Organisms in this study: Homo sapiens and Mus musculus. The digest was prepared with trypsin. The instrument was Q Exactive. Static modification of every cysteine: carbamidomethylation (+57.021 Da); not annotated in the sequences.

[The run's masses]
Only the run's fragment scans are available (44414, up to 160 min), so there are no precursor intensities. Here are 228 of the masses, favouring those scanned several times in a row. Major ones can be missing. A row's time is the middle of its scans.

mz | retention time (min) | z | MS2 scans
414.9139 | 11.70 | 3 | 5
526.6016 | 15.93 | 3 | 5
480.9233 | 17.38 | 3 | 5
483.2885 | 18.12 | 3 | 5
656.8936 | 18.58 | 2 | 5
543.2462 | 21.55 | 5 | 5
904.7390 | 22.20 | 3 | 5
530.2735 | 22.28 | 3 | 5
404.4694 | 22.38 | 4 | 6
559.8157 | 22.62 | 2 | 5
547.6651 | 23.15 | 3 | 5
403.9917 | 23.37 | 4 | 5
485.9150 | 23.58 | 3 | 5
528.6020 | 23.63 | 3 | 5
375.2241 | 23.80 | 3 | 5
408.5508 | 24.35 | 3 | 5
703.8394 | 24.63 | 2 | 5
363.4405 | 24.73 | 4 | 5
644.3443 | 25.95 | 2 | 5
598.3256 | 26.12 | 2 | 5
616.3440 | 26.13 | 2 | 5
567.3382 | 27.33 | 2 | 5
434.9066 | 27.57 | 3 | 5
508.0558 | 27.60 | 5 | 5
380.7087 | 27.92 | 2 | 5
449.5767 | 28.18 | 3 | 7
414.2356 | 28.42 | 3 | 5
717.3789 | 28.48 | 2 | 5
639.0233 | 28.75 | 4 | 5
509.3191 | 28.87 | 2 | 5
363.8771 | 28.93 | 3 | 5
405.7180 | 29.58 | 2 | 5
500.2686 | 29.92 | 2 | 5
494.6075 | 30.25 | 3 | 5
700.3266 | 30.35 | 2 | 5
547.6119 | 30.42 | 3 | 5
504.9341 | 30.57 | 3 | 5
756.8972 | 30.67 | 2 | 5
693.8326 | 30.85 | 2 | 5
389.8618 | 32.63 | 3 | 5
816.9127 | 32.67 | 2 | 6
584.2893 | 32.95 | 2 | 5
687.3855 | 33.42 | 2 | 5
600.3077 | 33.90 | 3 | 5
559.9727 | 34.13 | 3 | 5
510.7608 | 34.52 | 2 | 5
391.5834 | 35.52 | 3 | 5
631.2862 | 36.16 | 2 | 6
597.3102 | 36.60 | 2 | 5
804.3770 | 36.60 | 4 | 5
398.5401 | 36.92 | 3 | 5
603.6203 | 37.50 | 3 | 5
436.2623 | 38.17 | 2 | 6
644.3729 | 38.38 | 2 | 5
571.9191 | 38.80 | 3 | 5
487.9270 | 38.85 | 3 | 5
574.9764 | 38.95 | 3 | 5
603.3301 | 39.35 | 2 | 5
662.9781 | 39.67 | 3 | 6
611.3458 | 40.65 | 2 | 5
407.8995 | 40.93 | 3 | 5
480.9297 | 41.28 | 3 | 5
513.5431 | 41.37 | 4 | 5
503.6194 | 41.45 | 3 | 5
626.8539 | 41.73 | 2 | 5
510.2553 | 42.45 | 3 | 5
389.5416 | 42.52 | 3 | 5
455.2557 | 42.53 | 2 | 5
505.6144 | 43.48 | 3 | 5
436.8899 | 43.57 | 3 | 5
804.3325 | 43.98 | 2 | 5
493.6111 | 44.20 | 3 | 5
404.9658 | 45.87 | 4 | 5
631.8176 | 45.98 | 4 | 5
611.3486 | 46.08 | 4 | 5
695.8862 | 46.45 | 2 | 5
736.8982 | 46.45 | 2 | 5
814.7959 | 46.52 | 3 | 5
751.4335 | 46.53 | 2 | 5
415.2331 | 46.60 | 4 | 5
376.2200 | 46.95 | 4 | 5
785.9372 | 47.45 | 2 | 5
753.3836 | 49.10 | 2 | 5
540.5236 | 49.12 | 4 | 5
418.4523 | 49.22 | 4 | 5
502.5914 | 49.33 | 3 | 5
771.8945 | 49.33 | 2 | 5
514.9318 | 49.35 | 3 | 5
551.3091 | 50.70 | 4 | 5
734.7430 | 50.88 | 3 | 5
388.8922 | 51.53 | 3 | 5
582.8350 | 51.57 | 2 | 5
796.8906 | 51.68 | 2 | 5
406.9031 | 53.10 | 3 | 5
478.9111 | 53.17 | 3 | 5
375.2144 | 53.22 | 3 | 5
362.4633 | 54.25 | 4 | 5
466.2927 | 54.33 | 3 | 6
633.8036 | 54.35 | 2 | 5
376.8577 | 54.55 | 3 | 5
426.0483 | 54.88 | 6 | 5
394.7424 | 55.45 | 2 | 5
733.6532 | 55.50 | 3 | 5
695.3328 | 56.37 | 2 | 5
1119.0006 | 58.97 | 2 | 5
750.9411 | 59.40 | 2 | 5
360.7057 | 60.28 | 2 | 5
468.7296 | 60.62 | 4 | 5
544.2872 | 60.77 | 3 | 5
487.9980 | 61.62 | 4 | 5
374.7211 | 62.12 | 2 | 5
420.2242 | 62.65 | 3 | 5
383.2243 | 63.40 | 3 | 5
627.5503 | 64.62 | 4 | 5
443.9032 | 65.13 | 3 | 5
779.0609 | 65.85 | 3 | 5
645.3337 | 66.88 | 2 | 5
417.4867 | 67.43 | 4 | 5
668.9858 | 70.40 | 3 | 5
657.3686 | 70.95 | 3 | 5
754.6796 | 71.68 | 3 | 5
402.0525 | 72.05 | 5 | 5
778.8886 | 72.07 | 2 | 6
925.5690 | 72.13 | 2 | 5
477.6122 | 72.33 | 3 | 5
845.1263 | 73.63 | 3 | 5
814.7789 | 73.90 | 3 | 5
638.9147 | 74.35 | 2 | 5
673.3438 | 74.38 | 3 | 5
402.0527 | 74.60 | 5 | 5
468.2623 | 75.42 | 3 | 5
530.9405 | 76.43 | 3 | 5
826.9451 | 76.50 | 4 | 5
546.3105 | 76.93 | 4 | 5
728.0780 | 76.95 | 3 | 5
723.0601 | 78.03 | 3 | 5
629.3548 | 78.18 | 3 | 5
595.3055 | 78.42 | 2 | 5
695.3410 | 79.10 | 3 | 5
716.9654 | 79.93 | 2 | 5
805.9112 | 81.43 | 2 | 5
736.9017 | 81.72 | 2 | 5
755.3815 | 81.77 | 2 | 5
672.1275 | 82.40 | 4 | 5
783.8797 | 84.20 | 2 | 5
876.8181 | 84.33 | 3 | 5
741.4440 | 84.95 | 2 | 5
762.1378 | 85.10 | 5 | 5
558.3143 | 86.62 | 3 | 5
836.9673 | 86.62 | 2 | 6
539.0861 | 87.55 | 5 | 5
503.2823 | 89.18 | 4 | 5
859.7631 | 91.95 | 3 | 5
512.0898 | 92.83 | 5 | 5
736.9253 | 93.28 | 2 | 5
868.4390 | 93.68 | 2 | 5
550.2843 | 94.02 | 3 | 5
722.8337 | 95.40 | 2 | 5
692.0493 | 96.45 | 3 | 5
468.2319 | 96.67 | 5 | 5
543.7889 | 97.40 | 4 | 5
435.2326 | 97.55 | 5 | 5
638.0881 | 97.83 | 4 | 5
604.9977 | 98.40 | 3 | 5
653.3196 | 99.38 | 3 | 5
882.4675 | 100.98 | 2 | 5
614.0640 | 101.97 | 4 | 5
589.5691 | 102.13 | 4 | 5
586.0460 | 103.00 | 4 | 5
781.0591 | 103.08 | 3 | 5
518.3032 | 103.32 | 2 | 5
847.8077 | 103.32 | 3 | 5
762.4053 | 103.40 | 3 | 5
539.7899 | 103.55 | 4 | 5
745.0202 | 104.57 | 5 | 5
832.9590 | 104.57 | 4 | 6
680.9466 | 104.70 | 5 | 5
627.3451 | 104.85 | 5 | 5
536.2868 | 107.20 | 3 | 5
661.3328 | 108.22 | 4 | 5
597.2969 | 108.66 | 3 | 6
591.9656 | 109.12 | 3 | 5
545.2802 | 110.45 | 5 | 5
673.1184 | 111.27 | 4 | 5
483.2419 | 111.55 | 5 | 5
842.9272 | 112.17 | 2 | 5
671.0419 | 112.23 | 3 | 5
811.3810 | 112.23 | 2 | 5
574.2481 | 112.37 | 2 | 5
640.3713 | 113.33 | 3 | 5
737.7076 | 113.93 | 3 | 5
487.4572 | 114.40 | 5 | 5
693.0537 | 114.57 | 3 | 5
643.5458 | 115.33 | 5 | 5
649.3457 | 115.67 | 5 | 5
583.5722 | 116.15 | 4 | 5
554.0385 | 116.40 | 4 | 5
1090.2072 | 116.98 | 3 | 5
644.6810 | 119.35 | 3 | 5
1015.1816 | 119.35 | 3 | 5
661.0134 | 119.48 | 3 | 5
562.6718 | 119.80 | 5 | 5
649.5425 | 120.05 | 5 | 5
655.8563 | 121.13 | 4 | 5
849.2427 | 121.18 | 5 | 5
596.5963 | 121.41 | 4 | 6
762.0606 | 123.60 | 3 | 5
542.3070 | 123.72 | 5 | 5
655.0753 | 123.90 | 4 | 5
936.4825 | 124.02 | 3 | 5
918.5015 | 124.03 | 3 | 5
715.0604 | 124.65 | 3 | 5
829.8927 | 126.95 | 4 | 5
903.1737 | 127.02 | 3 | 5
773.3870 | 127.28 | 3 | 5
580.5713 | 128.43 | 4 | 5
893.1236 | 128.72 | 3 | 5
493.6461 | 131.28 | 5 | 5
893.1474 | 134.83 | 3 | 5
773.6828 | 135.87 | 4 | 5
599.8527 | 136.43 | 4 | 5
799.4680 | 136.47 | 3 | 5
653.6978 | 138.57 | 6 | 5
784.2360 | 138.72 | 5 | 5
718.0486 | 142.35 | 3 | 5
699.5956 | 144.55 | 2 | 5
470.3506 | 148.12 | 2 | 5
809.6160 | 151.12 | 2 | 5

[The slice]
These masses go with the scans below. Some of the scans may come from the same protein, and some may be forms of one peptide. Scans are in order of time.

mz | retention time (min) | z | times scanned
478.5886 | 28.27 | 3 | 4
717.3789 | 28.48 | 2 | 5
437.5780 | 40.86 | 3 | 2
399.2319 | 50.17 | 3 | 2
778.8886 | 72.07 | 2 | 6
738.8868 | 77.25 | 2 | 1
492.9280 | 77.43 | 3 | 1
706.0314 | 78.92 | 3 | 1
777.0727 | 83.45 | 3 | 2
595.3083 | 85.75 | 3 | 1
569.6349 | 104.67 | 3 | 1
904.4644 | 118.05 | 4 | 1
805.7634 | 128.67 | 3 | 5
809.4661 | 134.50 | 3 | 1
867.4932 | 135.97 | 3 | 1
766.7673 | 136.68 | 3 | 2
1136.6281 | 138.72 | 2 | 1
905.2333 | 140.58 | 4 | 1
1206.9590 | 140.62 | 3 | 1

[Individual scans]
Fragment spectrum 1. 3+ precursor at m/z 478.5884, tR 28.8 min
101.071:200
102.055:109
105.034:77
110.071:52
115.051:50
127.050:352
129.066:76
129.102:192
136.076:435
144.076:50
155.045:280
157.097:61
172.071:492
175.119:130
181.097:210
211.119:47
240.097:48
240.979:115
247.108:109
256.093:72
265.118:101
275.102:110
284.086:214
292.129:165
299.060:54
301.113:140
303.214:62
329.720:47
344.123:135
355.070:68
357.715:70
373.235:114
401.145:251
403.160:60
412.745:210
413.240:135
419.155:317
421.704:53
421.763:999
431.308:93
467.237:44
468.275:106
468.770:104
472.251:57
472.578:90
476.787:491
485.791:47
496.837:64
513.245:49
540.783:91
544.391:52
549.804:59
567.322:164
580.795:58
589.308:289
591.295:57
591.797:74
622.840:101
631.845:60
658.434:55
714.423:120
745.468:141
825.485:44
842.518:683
Matched peaks:
101.07	imm. Q
102.06	imm. E
129.10	y1-H2O
136.08	imm. Y
144.08	a2
155.05	b2-NH3
172.07	b2
284.09	b3-NH3
292.13	int YQ
301.11	b3
303.21	y2
329.72	y5²⁺
373.24	y6²⁺
421.76	y7²⁺
431.31	y3
476.79	y8-H2O²⁺
485.79	y8²⁺
544.39	y4
567.32	y9²⁺
622.84	y10-H2O²⁺
631.85	y10²⁺
658.43	y5
745.47	y6
825.49	y7-NH3
842.52	y7
Ranking: {"GNEYQPSNIKRK": "99%"}
From: Large ribosomal subunit protein bL34m (MRPL34, Q9BQ48)

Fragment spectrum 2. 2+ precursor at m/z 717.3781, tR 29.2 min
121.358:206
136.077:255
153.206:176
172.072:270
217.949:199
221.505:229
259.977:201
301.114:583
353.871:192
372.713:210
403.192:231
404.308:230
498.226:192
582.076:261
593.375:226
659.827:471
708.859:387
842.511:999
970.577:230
The same neutral mass as scan 1, in a different charge state and at about the same time. Shared peaks include scan 1's b2, b3 and y7.
Matched peaks:
136.08	imm. Y
172.07	b2
301.11	b3
708.86	prec-NH3²⁺
842.51	y7
970.58	y8
Ranking: {"GNEYQPSNIKRK": "90%"}
From: Large ribosomal subunit protein bL34m (MRPL34, Q9BQ48)

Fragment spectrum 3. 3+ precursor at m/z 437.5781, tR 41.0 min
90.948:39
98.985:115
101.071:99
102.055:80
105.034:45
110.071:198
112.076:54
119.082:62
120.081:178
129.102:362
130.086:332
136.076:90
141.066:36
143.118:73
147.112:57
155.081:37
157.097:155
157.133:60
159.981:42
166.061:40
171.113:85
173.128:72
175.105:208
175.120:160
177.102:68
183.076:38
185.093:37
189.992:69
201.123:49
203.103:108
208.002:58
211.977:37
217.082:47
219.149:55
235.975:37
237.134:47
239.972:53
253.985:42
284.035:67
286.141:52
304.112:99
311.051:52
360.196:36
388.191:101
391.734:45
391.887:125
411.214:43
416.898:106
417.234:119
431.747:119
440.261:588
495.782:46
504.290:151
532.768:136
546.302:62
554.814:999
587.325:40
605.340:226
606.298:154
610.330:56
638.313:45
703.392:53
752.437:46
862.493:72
Matched peaks:
101.07	imm. Q
173.13	int SI-CO
175.11	a2
175.12	y1
185.09	b2-H2O
201.12	int SI
203.10	b2
286.14	b3-H2O
391.73	y7²⁺
411.21	b8-H2O²⁺
431.75	y8-NH3²⁺
440.26	y8²⁺
495.78	y9-NH3²⁺
504.29	y9²⁺
546.30	y10-NH3²⁺
554.81	y10²⁺
605.34	y11²⁺
862.49	y8-NH3
Ranking: {"TTTQPPRGSIPR": "99%"}
From: Protein FAM241B (FAM241B, Q96D05)

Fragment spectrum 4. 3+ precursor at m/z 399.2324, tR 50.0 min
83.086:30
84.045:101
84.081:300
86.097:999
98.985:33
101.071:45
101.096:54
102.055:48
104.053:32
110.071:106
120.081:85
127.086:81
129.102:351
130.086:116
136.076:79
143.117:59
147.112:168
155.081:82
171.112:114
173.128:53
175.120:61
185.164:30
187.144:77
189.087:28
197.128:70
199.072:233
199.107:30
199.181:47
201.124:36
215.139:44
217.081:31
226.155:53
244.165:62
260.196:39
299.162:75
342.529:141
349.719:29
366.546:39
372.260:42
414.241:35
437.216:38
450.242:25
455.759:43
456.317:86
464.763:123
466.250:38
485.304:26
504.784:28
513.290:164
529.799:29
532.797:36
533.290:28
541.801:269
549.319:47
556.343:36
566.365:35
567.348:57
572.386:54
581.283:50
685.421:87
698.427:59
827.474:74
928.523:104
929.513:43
Matched peaks:
84.05	imm. E-H2O
84.08	imm. K-NH3
86.10	imm. L/I
101.07	imm. Q
102.06	imm. E
127.09	int GP-CO
129.10	y1-H2O
130.09	y1-NH3
143.12	a2
147.11	y1
155.08	int GP
171.11	b2
199.11	int PT
260.20	y2
342.53	y9³⁺
349.72	y6²⁺
414.24	y7²⁺
455.76	y8-H2O²⁺
464.76	y8²⁺
485.30	y4
513.29	y9²⁺
532.80	y10-H2O²⁺
533.29	y10-NH3²⁺
541.80	y10²⁺
698.43	y6
827.47	y7
928.52	y8
Ranking: {"LGPTEGRPQLK": "99%"}
From: Small ribosomal subunit protein uS12m (MRPS12, O15235)

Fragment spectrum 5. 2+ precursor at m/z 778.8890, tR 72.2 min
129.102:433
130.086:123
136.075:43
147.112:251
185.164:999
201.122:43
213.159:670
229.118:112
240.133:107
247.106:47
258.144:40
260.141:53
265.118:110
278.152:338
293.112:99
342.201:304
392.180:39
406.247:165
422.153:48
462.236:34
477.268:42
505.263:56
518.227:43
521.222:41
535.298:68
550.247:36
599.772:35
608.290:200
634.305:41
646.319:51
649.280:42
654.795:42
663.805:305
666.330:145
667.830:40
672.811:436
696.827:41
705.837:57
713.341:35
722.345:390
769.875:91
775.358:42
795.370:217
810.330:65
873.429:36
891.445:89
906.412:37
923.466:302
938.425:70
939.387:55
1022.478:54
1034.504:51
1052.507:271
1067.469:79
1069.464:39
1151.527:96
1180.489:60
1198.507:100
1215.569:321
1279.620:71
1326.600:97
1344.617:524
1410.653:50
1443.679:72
Matched peaks:
129.10	y1-H2O
130.09	y1-NH3
136.08	imm. Y
147.11	y1
185.16	a2
201.12	int VE-CO
213.16	b2
229.12	int VE
240.13	int EK-H2O
258.14	int EK
260.14	y2-H2O
265.12	int EY-CO
278.15	y2
293.11	int EY
342.20	b3
392.18	int VEY
406.25	y3
422.15	int EYE
462.24	y7²⁺
477.27	a4
505.26	b4
518.23	int EKEM
521.22	int VEYE
550.25	int EYEK
599.77	y9-NH3²⁺
608.29	y9²⁺
634.31	b5
663.81	y10-H2O²⁺
666.33	y5
672.81	y10²⁺
696.83	b11-H2O²⁺
705.84	b11²⁺
713.34	y11-H2O²⁺
722.35	y11²⁺
769.88	prec-H2O²⁺
795.37	y6
873.43	b7-H2O
891.45	b7
923.47	y7
1022.48	b8
1034.50	y8-H2O
1052.51	y8
1151.53	b9
1215.57	y9
1279.62	b10
1326.60	y10-H2O
1344.62	y10
1410.65	b11
1443.68	y11
Ranking: {"IVEYEKEMEKMK": "99%"}
From: ATP synthase peripheral stalk subunit d, mitochondrial (ATP5PD, O75947)

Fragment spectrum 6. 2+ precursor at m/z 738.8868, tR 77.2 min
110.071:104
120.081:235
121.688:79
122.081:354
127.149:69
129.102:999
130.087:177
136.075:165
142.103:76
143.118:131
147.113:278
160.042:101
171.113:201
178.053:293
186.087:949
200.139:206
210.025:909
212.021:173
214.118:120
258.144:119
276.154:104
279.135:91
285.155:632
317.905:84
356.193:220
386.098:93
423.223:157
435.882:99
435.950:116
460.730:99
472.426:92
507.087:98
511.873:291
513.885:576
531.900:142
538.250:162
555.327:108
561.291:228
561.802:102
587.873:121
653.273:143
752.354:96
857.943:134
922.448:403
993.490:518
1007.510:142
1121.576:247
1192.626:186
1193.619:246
Matched peaks:
120.08	imm. F
129.10	y1-H2O
130.09	y1-NH3
143.12	int VA-CO
147.11	y1
171.11	int VA
186.09	b2
200.14	int AK
214.12	int NV
258.14	y2-H2O
276.15	y2
285.16	b3
356.19	b4
423.22	y3
538.25	y4
555.33	b6
561.29	y10²⁺
653.27	y5
752.35	y6
922.45	y8
993.49	y9
1121.58	y10
1192.63	y11
Ranking: {"ANVAKAGLVDDFEK": "99%"}
From: ATP synthase peripheral stalk subunit d, mitochondrial (ATP5PD, O75947)

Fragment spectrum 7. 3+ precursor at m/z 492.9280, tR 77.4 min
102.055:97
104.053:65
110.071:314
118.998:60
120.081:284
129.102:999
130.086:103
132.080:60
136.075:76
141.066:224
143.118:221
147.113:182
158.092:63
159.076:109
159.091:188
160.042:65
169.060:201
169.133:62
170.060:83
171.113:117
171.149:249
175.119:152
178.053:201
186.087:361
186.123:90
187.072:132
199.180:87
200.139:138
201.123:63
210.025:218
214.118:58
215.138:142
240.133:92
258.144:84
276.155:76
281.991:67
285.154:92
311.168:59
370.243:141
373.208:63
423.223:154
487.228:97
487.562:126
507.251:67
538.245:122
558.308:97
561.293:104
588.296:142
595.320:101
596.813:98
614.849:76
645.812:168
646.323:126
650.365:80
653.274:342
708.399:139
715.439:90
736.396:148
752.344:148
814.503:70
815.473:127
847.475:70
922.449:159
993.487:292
The same neutral mass as scan 6, at another charge and at about the same time. The peaks in common include scan 6's y2, y3, y4, y5, y6, y8, y9 and y10²⁺.
Matched peaks:
102.06	imm. E
120.08	imm. F
129.10	y1-H2O
130.09	y1-NH3
147.11	y1
158.09	a2
169.06	b2-NH3
186.09	b2
258.14	y2-H2O
276.16	y2
285.15	b3
370.24	int VAKA
423.22	y3
538.25	y4
561.29	y10²⁺
588.30	y11-NH3²⁺
595.32	b7-NH3
596.81	y11²⁺
653.27	y5
708.40	b8-NH3
752.34	y6
922.45	y8
993.49	y9
Ranking: {"ANVAKAGLVDDFEK": "99%"}
From: ATP synthase peripheral stalk subunit d, mitochondrial (ATP5PD, O75947)

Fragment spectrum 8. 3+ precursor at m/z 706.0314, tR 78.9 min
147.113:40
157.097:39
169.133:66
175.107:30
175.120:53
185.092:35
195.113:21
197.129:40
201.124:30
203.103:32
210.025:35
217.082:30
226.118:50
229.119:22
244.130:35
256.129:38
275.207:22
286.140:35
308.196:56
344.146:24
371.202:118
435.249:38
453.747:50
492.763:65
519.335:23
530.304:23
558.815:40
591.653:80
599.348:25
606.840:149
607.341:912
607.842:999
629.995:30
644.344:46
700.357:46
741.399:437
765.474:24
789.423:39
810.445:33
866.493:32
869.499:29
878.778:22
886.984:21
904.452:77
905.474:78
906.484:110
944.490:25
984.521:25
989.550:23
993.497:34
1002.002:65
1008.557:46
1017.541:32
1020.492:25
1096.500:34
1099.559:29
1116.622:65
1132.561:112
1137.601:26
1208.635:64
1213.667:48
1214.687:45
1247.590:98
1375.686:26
Matched peaks:
175.12	y1
201.12	a2
229.12	b2
344.15	b3
371.20	y6²⁺
435.25	y7²⁺
492.76	y8²⁺
530.30	y4
591.65	y14³⁺
630.00	y15³⁺
644.34	y5
700.36	prec-NH3³⁺
741.40	y6
869.50	y7
886.98	y14²⁺
904.45	b7
944.49	y15²⁺
984.52	y8
993.50	y16-NH3²⁺
1002.00	y16²⁺
1017.54	b8
1099.56	y9
1132.56	b9
1247.59	b10
1375.69	b11
Ranking: {"IDDLRYQIDDKPNNQIR": "99%"}
From: Large ribosomal subunit protein mL65 (MRPS30, Q9NP92)

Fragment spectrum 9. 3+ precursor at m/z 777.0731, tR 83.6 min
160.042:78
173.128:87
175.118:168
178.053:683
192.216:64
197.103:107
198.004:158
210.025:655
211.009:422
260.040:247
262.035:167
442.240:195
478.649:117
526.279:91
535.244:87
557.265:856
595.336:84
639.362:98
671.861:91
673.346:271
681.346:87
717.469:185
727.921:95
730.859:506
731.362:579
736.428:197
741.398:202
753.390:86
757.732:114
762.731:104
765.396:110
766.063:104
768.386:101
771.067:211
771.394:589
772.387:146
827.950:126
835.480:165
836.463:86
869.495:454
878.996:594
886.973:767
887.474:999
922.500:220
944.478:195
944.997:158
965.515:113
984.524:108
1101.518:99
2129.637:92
Compared with scan 8, this peptide measures about 213.13 Da heavier. The peaks in common include scan 8's y1, y6, y7, y8, y14²⁺ and y15²⁺. Moved by the same mass: scan 8's b2 to 442.24 (b4 here), b3 to 557.27 (b5 here).
Matched peaks:
175.12	y1
197.10	b2-NH3
442.24	b4
557.27	b5
673.35	b11²⁺
730.86	b12²⁺
731.36	b12²⁺ 13C
741.40	y6
771.07	prec-H2O³⁺
771.39	prec-NH3³⁺
869.50	y7
886.97	y14²⁺
887.47	y14²⁺ 13C
944.48	y15²⁺
984.52	y8
Ranking: {"GRIDDLRYQIDDKPNNQIR": "90%"}
From: Large ribosomal subunit protein mL65 (MRPS30, Q9NP92)

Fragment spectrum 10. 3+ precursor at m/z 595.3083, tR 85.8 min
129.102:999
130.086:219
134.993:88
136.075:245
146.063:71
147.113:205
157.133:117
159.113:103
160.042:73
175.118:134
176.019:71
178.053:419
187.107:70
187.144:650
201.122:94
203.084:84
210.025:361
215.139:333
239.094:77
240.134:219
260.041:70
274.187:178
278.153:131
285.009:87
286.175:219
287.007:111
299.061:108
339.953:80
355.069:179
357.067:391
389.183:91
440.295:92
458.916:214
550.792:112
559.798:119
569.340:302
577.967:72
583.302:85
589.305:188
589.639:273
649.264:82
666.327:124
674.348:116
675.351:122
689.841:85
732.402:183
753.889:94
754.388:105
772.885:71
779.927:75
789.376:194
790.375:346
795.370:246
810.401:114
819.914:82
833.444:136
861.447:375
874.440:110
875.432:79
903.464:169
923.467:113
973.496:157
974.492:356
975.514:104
Compared with scan 5, the neutral mass is about 227.14 Da heavier. Shared peaks include scan 5's y1, y2, y5, y6 and y7. Moved by the same mass: that scan's b2 to 440.30 (b4 here), b3 to 569.34 (b5 here), b4 to 732.40 (b6 here), b5 to 861.45 (b7 here).
Matched peaks:
129.10	y1-H2O
130.09	y1-NH3
136.08	imm. Y
147.11	y1
278.15	y2
389.18	y6-H2O²⁺
440.30	b4
550.79	b9-H2O²⁺
559.80	b9²⁺
569.34	b5
589.31	prec-H2O³⁺
589.64	prec-NH3³⁺
666.33	y5
689.84	b11²⁺
732.40	b6
753.89	b12²⁺
754.39	b12²⁺ 13C
795.37	y6
810.40	b13-H2O²⁺
861.45	b7
923.47	y7
Ranking: {"ARIVEYEKEMEKMK": "99%"}
From: ATP synthase peripheral stalk subunit d, mitochondrial (ATP5PD, O75947)

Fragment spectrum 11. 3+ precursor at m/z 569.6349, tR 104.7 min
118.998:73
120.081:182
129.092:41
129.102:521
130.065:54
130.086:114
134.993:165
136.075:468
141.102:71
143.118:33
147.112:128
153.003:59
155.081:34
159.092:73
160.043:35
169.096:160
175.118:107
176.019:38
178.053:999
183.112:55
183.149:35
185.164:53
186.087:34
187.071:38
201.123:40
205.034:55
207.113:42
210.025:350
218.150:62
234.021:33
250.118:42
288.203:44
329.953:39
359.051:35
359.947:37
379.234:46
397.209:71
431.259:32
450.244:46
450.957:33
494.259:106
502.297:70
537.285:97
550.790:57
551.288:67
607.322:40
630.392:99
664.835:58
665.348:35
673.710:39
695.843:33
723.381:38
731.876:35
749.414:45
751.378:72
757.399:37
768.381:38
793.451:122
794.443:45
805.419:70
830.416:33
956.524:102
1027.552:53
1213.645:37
Matched peaks:
129.10	y1-H2O
130.09	y1-NH3
136.08	imm. Y
147.11	y1
159.09	imm. W
201.12	y2-NH3
218.15	y2
379.23	b4
397.21	int PAID
431.26	y4
494.26	b5
502.30	y5
537.29	y14³⁺
607.32	y10²⁺
630.39	y6
664.84	y11²⁺
695.84	b12²⁺
723.38	a7
751.38	b7
793.45	y7
805.42	y14²⁺
956.52	y8
1027.55	y9
1213.65	y10
Ranking: {"PPAIDWAYYKANVAK": "98%"}
From: ATP synthase peripheral stalk subunit d, mitochondrial (ATP5PD, O75947)

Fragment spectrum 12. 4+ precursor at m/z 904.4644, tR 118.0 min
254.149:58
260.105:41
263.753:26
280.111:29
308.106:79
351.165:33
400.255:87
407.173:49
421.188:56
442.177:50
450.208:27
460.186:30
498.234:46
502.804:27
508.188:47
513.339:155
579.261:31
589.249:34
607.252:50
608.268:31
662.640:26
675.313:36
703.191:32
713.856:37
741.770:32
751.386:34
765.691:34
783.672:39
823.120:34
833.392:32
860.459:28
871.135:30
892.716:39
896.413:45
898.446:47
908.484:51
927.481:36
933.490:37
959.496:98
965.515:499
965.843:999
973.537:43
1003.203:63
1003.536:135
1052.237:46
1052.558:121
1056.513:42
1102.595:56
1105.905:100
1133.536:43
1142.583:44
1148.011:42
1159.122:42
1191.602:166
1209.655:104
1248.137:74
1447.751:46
Matched peaks:
254.15	int PGV
260.11	int VC
280.11	int CF-CO
308.11	int CF
400.26	y4
407.17	int VCF
421.19	int CFI
442.18	b4-H2O
460.19	b4
513.34	y5
579.26	a5
589.25	b5-H2O
607.25	b5
933.49	y26³⁺
965.84	y27³⁺
973.54	y18²⁺
1003.54	y28³⁺
1052.56	y29³⁺
1102.60	y20²⁺
1105.91	y30³⁺
1159.12	y21²⁺
1209.66	y22²⁺
Ranking: {"EAVCFIPGEGHTLQ[Deamidated]EHQIVLVEGGRTQDLPGVK": "55%", "EAVCFIPGEGHTLQEHQ[Deamidated]IVLVEGGRTQDLPGVK": "10%", "EAVCFIPGEGHTLQEHQIVLVEGGRTQ[Deamidated]DLPGVK": "10%", "EAVCFIPGEGHTLQEHQIVLVEGGRTQDLPGVK at M+1": "5%"}
From: Small ribosomal subunit protein uS12m (MRPS12, O15235)

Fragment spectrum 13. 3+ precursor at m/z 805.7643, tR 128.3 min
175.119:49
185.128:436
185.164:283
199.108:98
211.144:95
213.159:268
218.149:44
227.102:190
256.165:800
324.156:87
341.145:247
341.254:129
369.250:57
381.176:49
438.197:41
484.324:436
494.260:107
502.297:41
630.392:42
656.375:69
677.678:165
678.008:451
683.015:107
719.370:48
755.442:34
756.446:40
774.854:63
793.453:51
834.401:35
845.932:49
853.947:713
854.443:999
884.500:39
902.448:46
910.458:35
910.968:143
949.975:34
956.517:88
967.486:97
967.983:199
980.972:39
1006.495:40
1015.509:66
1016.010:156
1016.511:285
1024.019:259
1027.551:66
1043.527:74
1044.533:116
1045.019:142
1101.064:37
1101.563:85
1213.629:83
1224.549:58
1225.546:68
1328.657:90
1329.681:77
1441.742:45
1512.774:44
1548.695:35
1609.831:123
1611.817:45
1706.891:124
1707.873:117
Against scan 11, this peptide measures about 708.39 Da heavier. Recurring here: that scan's y2, y5, y6, y7, y8, y9 and y10.
Matched peaks:
185.13	b2
218.15	y2
256.17	b3
341.15	int PEN
341.25	a4
369.25	b4
438.20	int PENP
494.26	int PPAID
502.30	y5
630.39	y6
793.45	y7
853.95	y15²⁺
854.44	y15²⁺ 13C
902.45	y16-NH3²⁺
910.97	y16²⁺
956.52	y8
1015.51	y18-NH3²⁺
1016.01	y18-NH3²⁺ 13C
1016.51	y18-NH3²⁺ 13C2
1024.02	y18²⁺
1027.55	y9
1213.63	y10
1328.66	y11
1441.74	y12
1512.77	y13
1609.83	y14
1706.89	y15
Ranking: {"LAALPENPPAIDWAYYKANVAK": "99%"}
From: ATP synthase peripheral stalk subunit d, mitochondrial (ATP5PD, O75947)

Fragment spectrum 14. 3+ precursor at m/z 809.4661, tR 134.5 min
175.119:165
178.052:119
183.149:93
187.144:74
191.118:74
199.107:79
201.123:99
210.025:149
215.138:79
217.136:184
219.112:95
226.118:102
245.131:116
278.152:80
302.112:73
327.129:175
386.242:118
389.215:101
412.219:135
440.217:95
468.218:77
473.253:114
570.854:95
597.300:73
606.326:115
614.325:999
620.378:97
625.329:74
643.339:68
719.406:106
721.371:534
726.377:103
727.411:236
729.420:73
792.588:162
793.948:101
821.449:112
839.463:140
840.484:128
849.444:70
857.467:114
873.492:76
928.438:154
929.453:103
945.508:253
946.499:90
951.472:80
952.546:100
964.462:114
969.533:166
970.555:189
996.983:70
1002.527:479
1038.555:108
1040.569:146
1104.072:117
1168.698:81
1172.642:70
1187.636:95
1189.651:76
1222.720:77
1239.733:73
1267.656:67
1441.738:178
Matched peaks:
389.22	y3
468.22	int PQNQ
597.30	y5-NH3
614.33	y5
620.38	b11²⁺
727.41	y6
729.42	b13²⁺
793.95	b14²⁺
840.48	y7
969.53	y8
1040.57	y9
1168.70	b10
1187.64	y10
1222.72	b11-NH3
1239.73	b11
Ranking: {"KLALKTIDWVAFAEIIPQNQK": "90%"}
From: ATP synthase peripheral stalk subunit d, mitochondrial (ATP5PD, O75947)

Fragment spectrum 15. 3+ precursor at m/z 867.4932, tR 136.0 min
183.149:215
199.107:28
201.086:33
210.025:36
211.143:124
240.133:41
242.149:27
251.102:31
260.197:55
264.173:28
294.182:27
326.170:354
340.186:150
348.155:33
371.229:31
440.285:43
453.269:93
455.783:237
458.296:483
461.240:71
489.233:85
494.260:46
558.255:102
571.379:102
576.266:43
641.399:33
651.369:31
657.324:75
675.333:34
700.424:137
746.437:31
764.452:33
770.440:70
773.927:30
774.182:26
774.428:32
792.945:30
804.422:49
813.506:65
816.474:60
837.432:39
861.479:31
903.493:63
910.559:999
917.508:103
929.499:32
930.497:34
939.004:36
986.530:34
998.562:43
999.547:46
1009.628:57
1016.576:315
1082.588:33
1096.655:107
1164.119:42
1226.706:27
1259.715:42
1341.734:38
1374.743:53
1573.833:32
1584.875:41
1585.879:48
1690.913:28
Matched peaks:
183.15	int PL-CO
199.11	int PT
201.09	int AE
211.14	int PL
242.15	int QL
251.10	int YS
260.20	y2
326.17	int PLD
340.19	int PIE
348.16	int AEF
440.29	y4-H2O
453.27	int PIEI
455.78	y8²⁺
458.30	y4
461.24	int LAEF
489.23	int PLDY
571.38	y5
576.27	int PLDYS
641.40	b6
651.37	int PIEIPT
675.33	int PLDYSV
700.42	y6
770.44	b7
792.95	y14²⁺
813.51	y7
837.43	b15-NH3²⁺
861.48	prec-H2O³⁺
910.56	y8
917.51	b8
998.56	b9-H2O
999.55	b9-NH3
1009.63	y9
1016.58	b9
1096.66	y10
1226.71	b11
1259.72	y11
1341.73	b12
1374.74	y12
1573.83	b14-H2O
1584.88	y14
1585.88	y14 13C
1690.91	b15
Ranking: {"ISKQLAEFVPLDYSVPIEIPTIK": "99%"}
From: Large ribosomal subunit protein mL65 (MRPS30, Q9NP92)

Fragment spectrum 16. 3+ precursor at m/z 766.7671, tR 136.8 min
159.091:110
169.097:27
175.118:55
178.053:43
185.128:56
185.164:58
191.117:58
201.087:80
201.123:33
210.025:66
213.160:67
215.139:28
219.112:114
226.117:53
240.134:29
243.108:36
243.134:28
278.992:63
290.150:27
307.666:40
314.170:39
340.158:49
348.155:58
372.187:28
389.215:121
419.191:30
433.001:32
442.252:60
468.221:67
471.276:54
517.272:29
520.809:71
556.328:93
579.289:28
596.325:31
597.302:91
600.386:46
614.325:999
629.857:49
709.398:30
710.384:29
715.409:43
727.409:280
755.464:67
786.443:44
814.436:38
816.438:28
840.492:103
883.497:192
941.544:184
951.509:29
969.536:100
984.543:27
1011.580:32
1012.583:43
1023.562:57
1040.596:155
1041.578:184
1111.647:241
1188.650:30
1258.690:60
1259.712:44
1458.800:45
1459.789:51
Relative to scan 14, this peptide measures about 128.10 Da lighter. The peaks in common include scan 14's y3, y5, y6, y7 and y8. Shifted by that mass, divided by the ion's charge: scan 14's b11 to 1111.65 (b10 here), b11²⁺ to 556.33 (b10²⁺ here).
Matched peaks:
159.09	imm. W
185.13	b2
191.12	int AF-CO
201.09	int AE
215.14	int TI
219.11	int AF
226.12	int PQ
243.11	int QN
243.13	int EI
290.15	int AFA
307.67	y5²⁺
314.17	int AEI
348.16	int FAE
372.19	y3-NH3
389.22	y3
419.19	int AFAE
468.22	int PQNQ
471.28	b8²⁺
517.27	y4
520.81	b9²⁺
556.33	b10²⁺
597.30	y5-NH3
614.33	y5
629.86	b11²⁺
710.38	y6-NH3
727.41	y6
755.46	b7
786.44	b14²⁺
840.49	y7
941.54	b8
969.54	y8
1111.65	b10
1458.80	b13
Ranking: {"LALKTIDWVAFAEIIPQNQK": "99%"}
From: ATP synthase peripheral stalk subunit d, mitochondrial (ATP5PD, O75947)

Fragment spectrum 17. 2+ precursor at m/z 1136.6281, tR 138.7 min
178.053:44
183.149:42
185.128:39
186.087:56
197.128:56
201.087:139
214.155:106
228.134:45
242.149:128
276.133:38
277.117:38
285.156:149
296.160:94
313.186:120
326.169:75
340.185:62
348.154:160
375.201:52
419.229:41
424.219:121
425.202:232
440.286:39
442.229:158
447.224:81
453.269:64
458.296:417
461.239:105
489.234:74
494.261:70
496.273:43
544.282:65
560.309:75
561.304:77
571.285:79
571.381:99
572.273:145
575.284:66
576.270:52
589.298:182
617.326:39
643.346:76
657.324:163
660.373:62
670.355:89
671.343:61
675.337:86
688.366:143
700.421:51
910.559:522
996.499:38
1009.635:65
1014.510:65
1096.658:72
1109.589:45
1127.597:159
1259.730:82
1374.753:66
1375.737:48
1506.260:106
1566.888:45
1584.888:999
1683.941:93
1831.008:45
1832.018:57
Against scan 15, the neutral mass is about 328.22 Da lighter. The peaks in common include scan 15's y5, y6, y8, y9, y10, y11, y12 and y14. Moved by the same mass: scan 15's b6 to 313.19 (b3 here), b7 to 442.23 (b4 here), b8 to 589.30 (b5 here), b9 to 688.37 (b6 here).
Matched peaks:
185.13	int LA
197.13	int VP
201.09	int AE
214.16	a2
242.15	b2
277.12	int EF
296.16	b3-NH3
313.19	b3
326.17	int PLD
340.19	int PIE
348.15	int AEF
424.22	b4-H2O
425.20	b4-NH3
440.29	y4-H2O
442.23	b4
447.22	int AEFV
453.27	int PIEI
458.30	y4
461.24	int LAEF
489.23	int PLDY
561.30	a5
571.29	b5-H2O
571.38	y5
572.27	b5-NH3
576.27	int PLDYS
589.30	b5
660.37	a6
670.36	b6-H2O
671.34	b6-NH3
675.34	int PLDYSV
688.37	b6
700.42	y6
910.56	y8
996.50	b9-NH3
1009.64	y9
1096.66	y10
1259.73	y11
1374.75	y12
1566.89	y14-H2O
1584.89	y14
1683.94	y15
1831.01	y16
1832.02	y16 13C
Ranking: {"QLAEFVPLDYSVPIEIPTIK": "99%"}
From: Large ribosomal subunit protein mL65 (MRPS30, Q9NP92)

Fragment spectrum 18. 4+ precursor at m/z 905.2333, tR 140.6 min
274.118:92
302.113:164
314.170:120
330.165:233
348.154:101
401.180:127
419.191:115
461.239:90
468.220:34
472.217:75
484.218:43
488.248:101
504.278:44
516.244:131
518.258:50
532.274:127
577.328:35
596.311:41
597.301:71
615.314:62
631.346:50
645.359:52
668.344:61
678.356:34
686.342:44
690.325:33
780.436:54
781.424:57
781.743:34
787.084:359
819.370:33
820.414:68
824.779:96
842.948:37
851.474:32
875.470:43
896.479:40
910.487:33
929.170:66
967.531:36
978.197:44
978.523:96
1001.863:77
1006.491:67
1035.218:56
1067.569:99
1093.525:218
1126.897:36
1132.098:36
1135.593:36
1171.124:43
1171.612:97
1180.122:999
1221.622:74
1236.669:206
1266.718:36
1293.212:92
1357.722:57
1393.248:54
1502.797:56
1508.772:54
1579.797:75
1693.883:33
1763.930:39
Matched peaks:
274.12	int SW
302.11	int DW
314.17	int AEI
330.17	b3
348.15	int FAE
401.18	int DWV
419.19	int AFAE
461.24	int FAEI
468.22	int PQNQ
472.22	int DWVA
488.25	a4
516.24	b4
577.33	y5
596.31	int PQNQK
597.30	b5-H2O
615.31	b5
631.35	y17³⁺
668.34	b6-H2O
686.34	b6
787.08	y21³⁺
820.41	y7
824.78	y22³⁺
929.17	y25³⁺
978.20	y26³⁺
978.52	y26³⁺ 13C
1001.86	y27³⁺
1006.49	y8
1067.57	y19²⁺
1093.53	y9
1171.12	y21-H2O²⁺
1171.61	y21-NH3²⁺
1180.12	y21²⁺
1221.62	y10
1236.67	y22²⁺
1293.21	y23²⁺
1357.72	y24²⁺
1393.25	y25²⁺
1508.77	y13
1579.80	y14
1693.88	y30-NH3²⁺
1763.93	y16
Ranking: {"TIDWVAFAEIIPQNQKAIASSLKSWNETLTSR": "99%"}
From: ATP synthase peripheral stalk subunit d, mitochondrial (ATP5PD, O75947)

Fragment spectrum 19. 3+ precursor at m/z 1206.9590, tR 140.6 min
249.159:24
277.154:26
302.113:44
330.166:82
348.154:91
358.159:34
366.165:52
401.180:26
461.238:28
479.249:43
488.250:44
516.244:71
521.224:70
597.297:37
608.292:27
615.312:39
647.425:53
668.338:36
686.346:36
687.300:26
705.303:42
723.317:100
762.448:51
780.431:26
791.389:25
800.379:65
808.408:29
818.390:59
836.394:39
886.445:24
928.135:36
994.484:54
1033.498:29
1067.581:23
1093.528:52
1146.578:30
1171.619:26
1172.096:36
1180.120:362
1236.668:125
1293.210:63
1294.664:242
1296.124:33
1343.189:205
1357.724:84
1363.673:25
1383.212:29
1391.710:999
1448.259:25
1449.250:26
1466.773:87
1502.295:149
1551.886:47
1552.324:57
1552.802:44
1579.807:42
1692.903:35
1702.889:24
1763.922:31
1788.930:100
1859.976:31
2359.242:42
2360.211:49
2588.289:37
Matched peaks:
330.17	b3
348.15	int FAE
401.18	int DWV
461.24	int FAEI
488.25	a4
516.24	b4
597.30	b5-H2O
615.31	b5
668.34	b6-H2O
686.35	b6
886.45	b8-H2O
1033.50	b9
1067.58	y19²⁺
1093.53	y9
1146.58	b10
1171.62	y21-NH3²⁺
1180.12	y21²⁺
1236.67	y22²⁺
1293.21	y23²⁺
1357.72	y24²⁺
1448.26	b26-NH3²⁺
1466.77	y26²⁺
1502.30	y27²⁺
1579.81	y14
1692.90	y15
1763.92	y16
2359.24	y21
Ranking: {"TIDWVAFAEIIPQNQKAIASSLKSWNETLTSR at M+1": "40%"}
From: ATP synthase peripheral stalk subunit d, mitochondrial (ATP5PD, O75947), if the peptide is right

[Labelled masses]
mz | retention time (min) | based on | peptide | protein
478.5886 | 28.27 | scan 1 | GNEYQPSNIKRK | MRPL34
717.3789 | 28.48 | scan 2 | GNEYQPSNIKRK | MRPL34
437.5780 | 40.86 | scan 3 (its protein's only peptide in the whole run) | TTTQPPRGSIPR | FAM241B (rests on one peptide)
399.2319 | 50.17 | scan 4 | LGPTEGRPQLK | MRPS12
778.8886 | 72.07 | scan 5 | IVEYEKEMEKMK | ATP5PD
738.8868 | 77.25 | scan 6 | ANVAKAGLVDDFEK | ATP5PD
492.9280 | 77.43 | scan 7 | ANVAKAGLVDDFEK | ATP5PD
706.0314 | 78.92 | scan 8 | IDDLRYQIDDKPNNQIR | MRPS30
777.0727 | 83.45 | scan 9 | GRIDDLRYQIDDKPNNQIR | MRPS30
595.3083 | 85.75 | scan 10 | ARIVEYEKEMEKMK | ATP5PD
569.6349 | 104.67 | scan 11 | PPAIDWAYYKANVAK | ATP5PD
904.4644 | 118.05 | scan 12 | EAVCFIPGEGHTLQ[Deamidated]EHQIVLVEGGRTQDLPGVK (modification uncertain) | MRPS12
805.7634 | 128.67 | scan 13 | LAALPENPPAIDWAYYKANVAK | ATP5PD
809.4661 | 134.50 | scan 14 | KLALKTIDWVAFAEIIPQNQK | ATP5PD
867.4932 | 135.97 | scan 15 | ISKQLAEFVPLDYSVPIEIPTIK | MRPS30
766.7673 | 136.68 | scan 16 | LALKTIDWVAFAEIIPQNQK | ATP5PD
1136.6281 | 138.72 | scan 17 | QLAEFVPLDYSVPIEIPTIK | MRPS30
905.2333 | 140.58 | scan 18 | TIDWVAFAEIIPQNQKAIASSLKSWNETLTSR | ATP5PD
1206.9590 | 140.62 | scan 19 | TIDWVAFAEIIPQNQKAIASSLKSWNETLTSR at M+1 (only a guess) | ATP5PD, if the peptide is right

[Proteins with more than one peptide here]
- Scans 4 and 12: 2 peptides of Small ribosomal subunit protein uS12m (MRPS12, O15235). These scans cover residues 49-59 and 90-122 of its 138 residues.
- Scans 5, 6, 7, 10, 11, 13, 14, 16 and 18: 8 peptides of ATP synthase peripheral stalk subunit d, mitochondrial (ATP5PD, O75947). These scans cover residues 5-72 and 110-123 of its 161 residues. Scan 19 may belong here too.
- Scans 8, 9, 15 and 17: 4 peptides of Large ribosomal subunit protein mL65 (MRPS30, Q9NP92). These scans cover residues 224-265 of its 439 residues.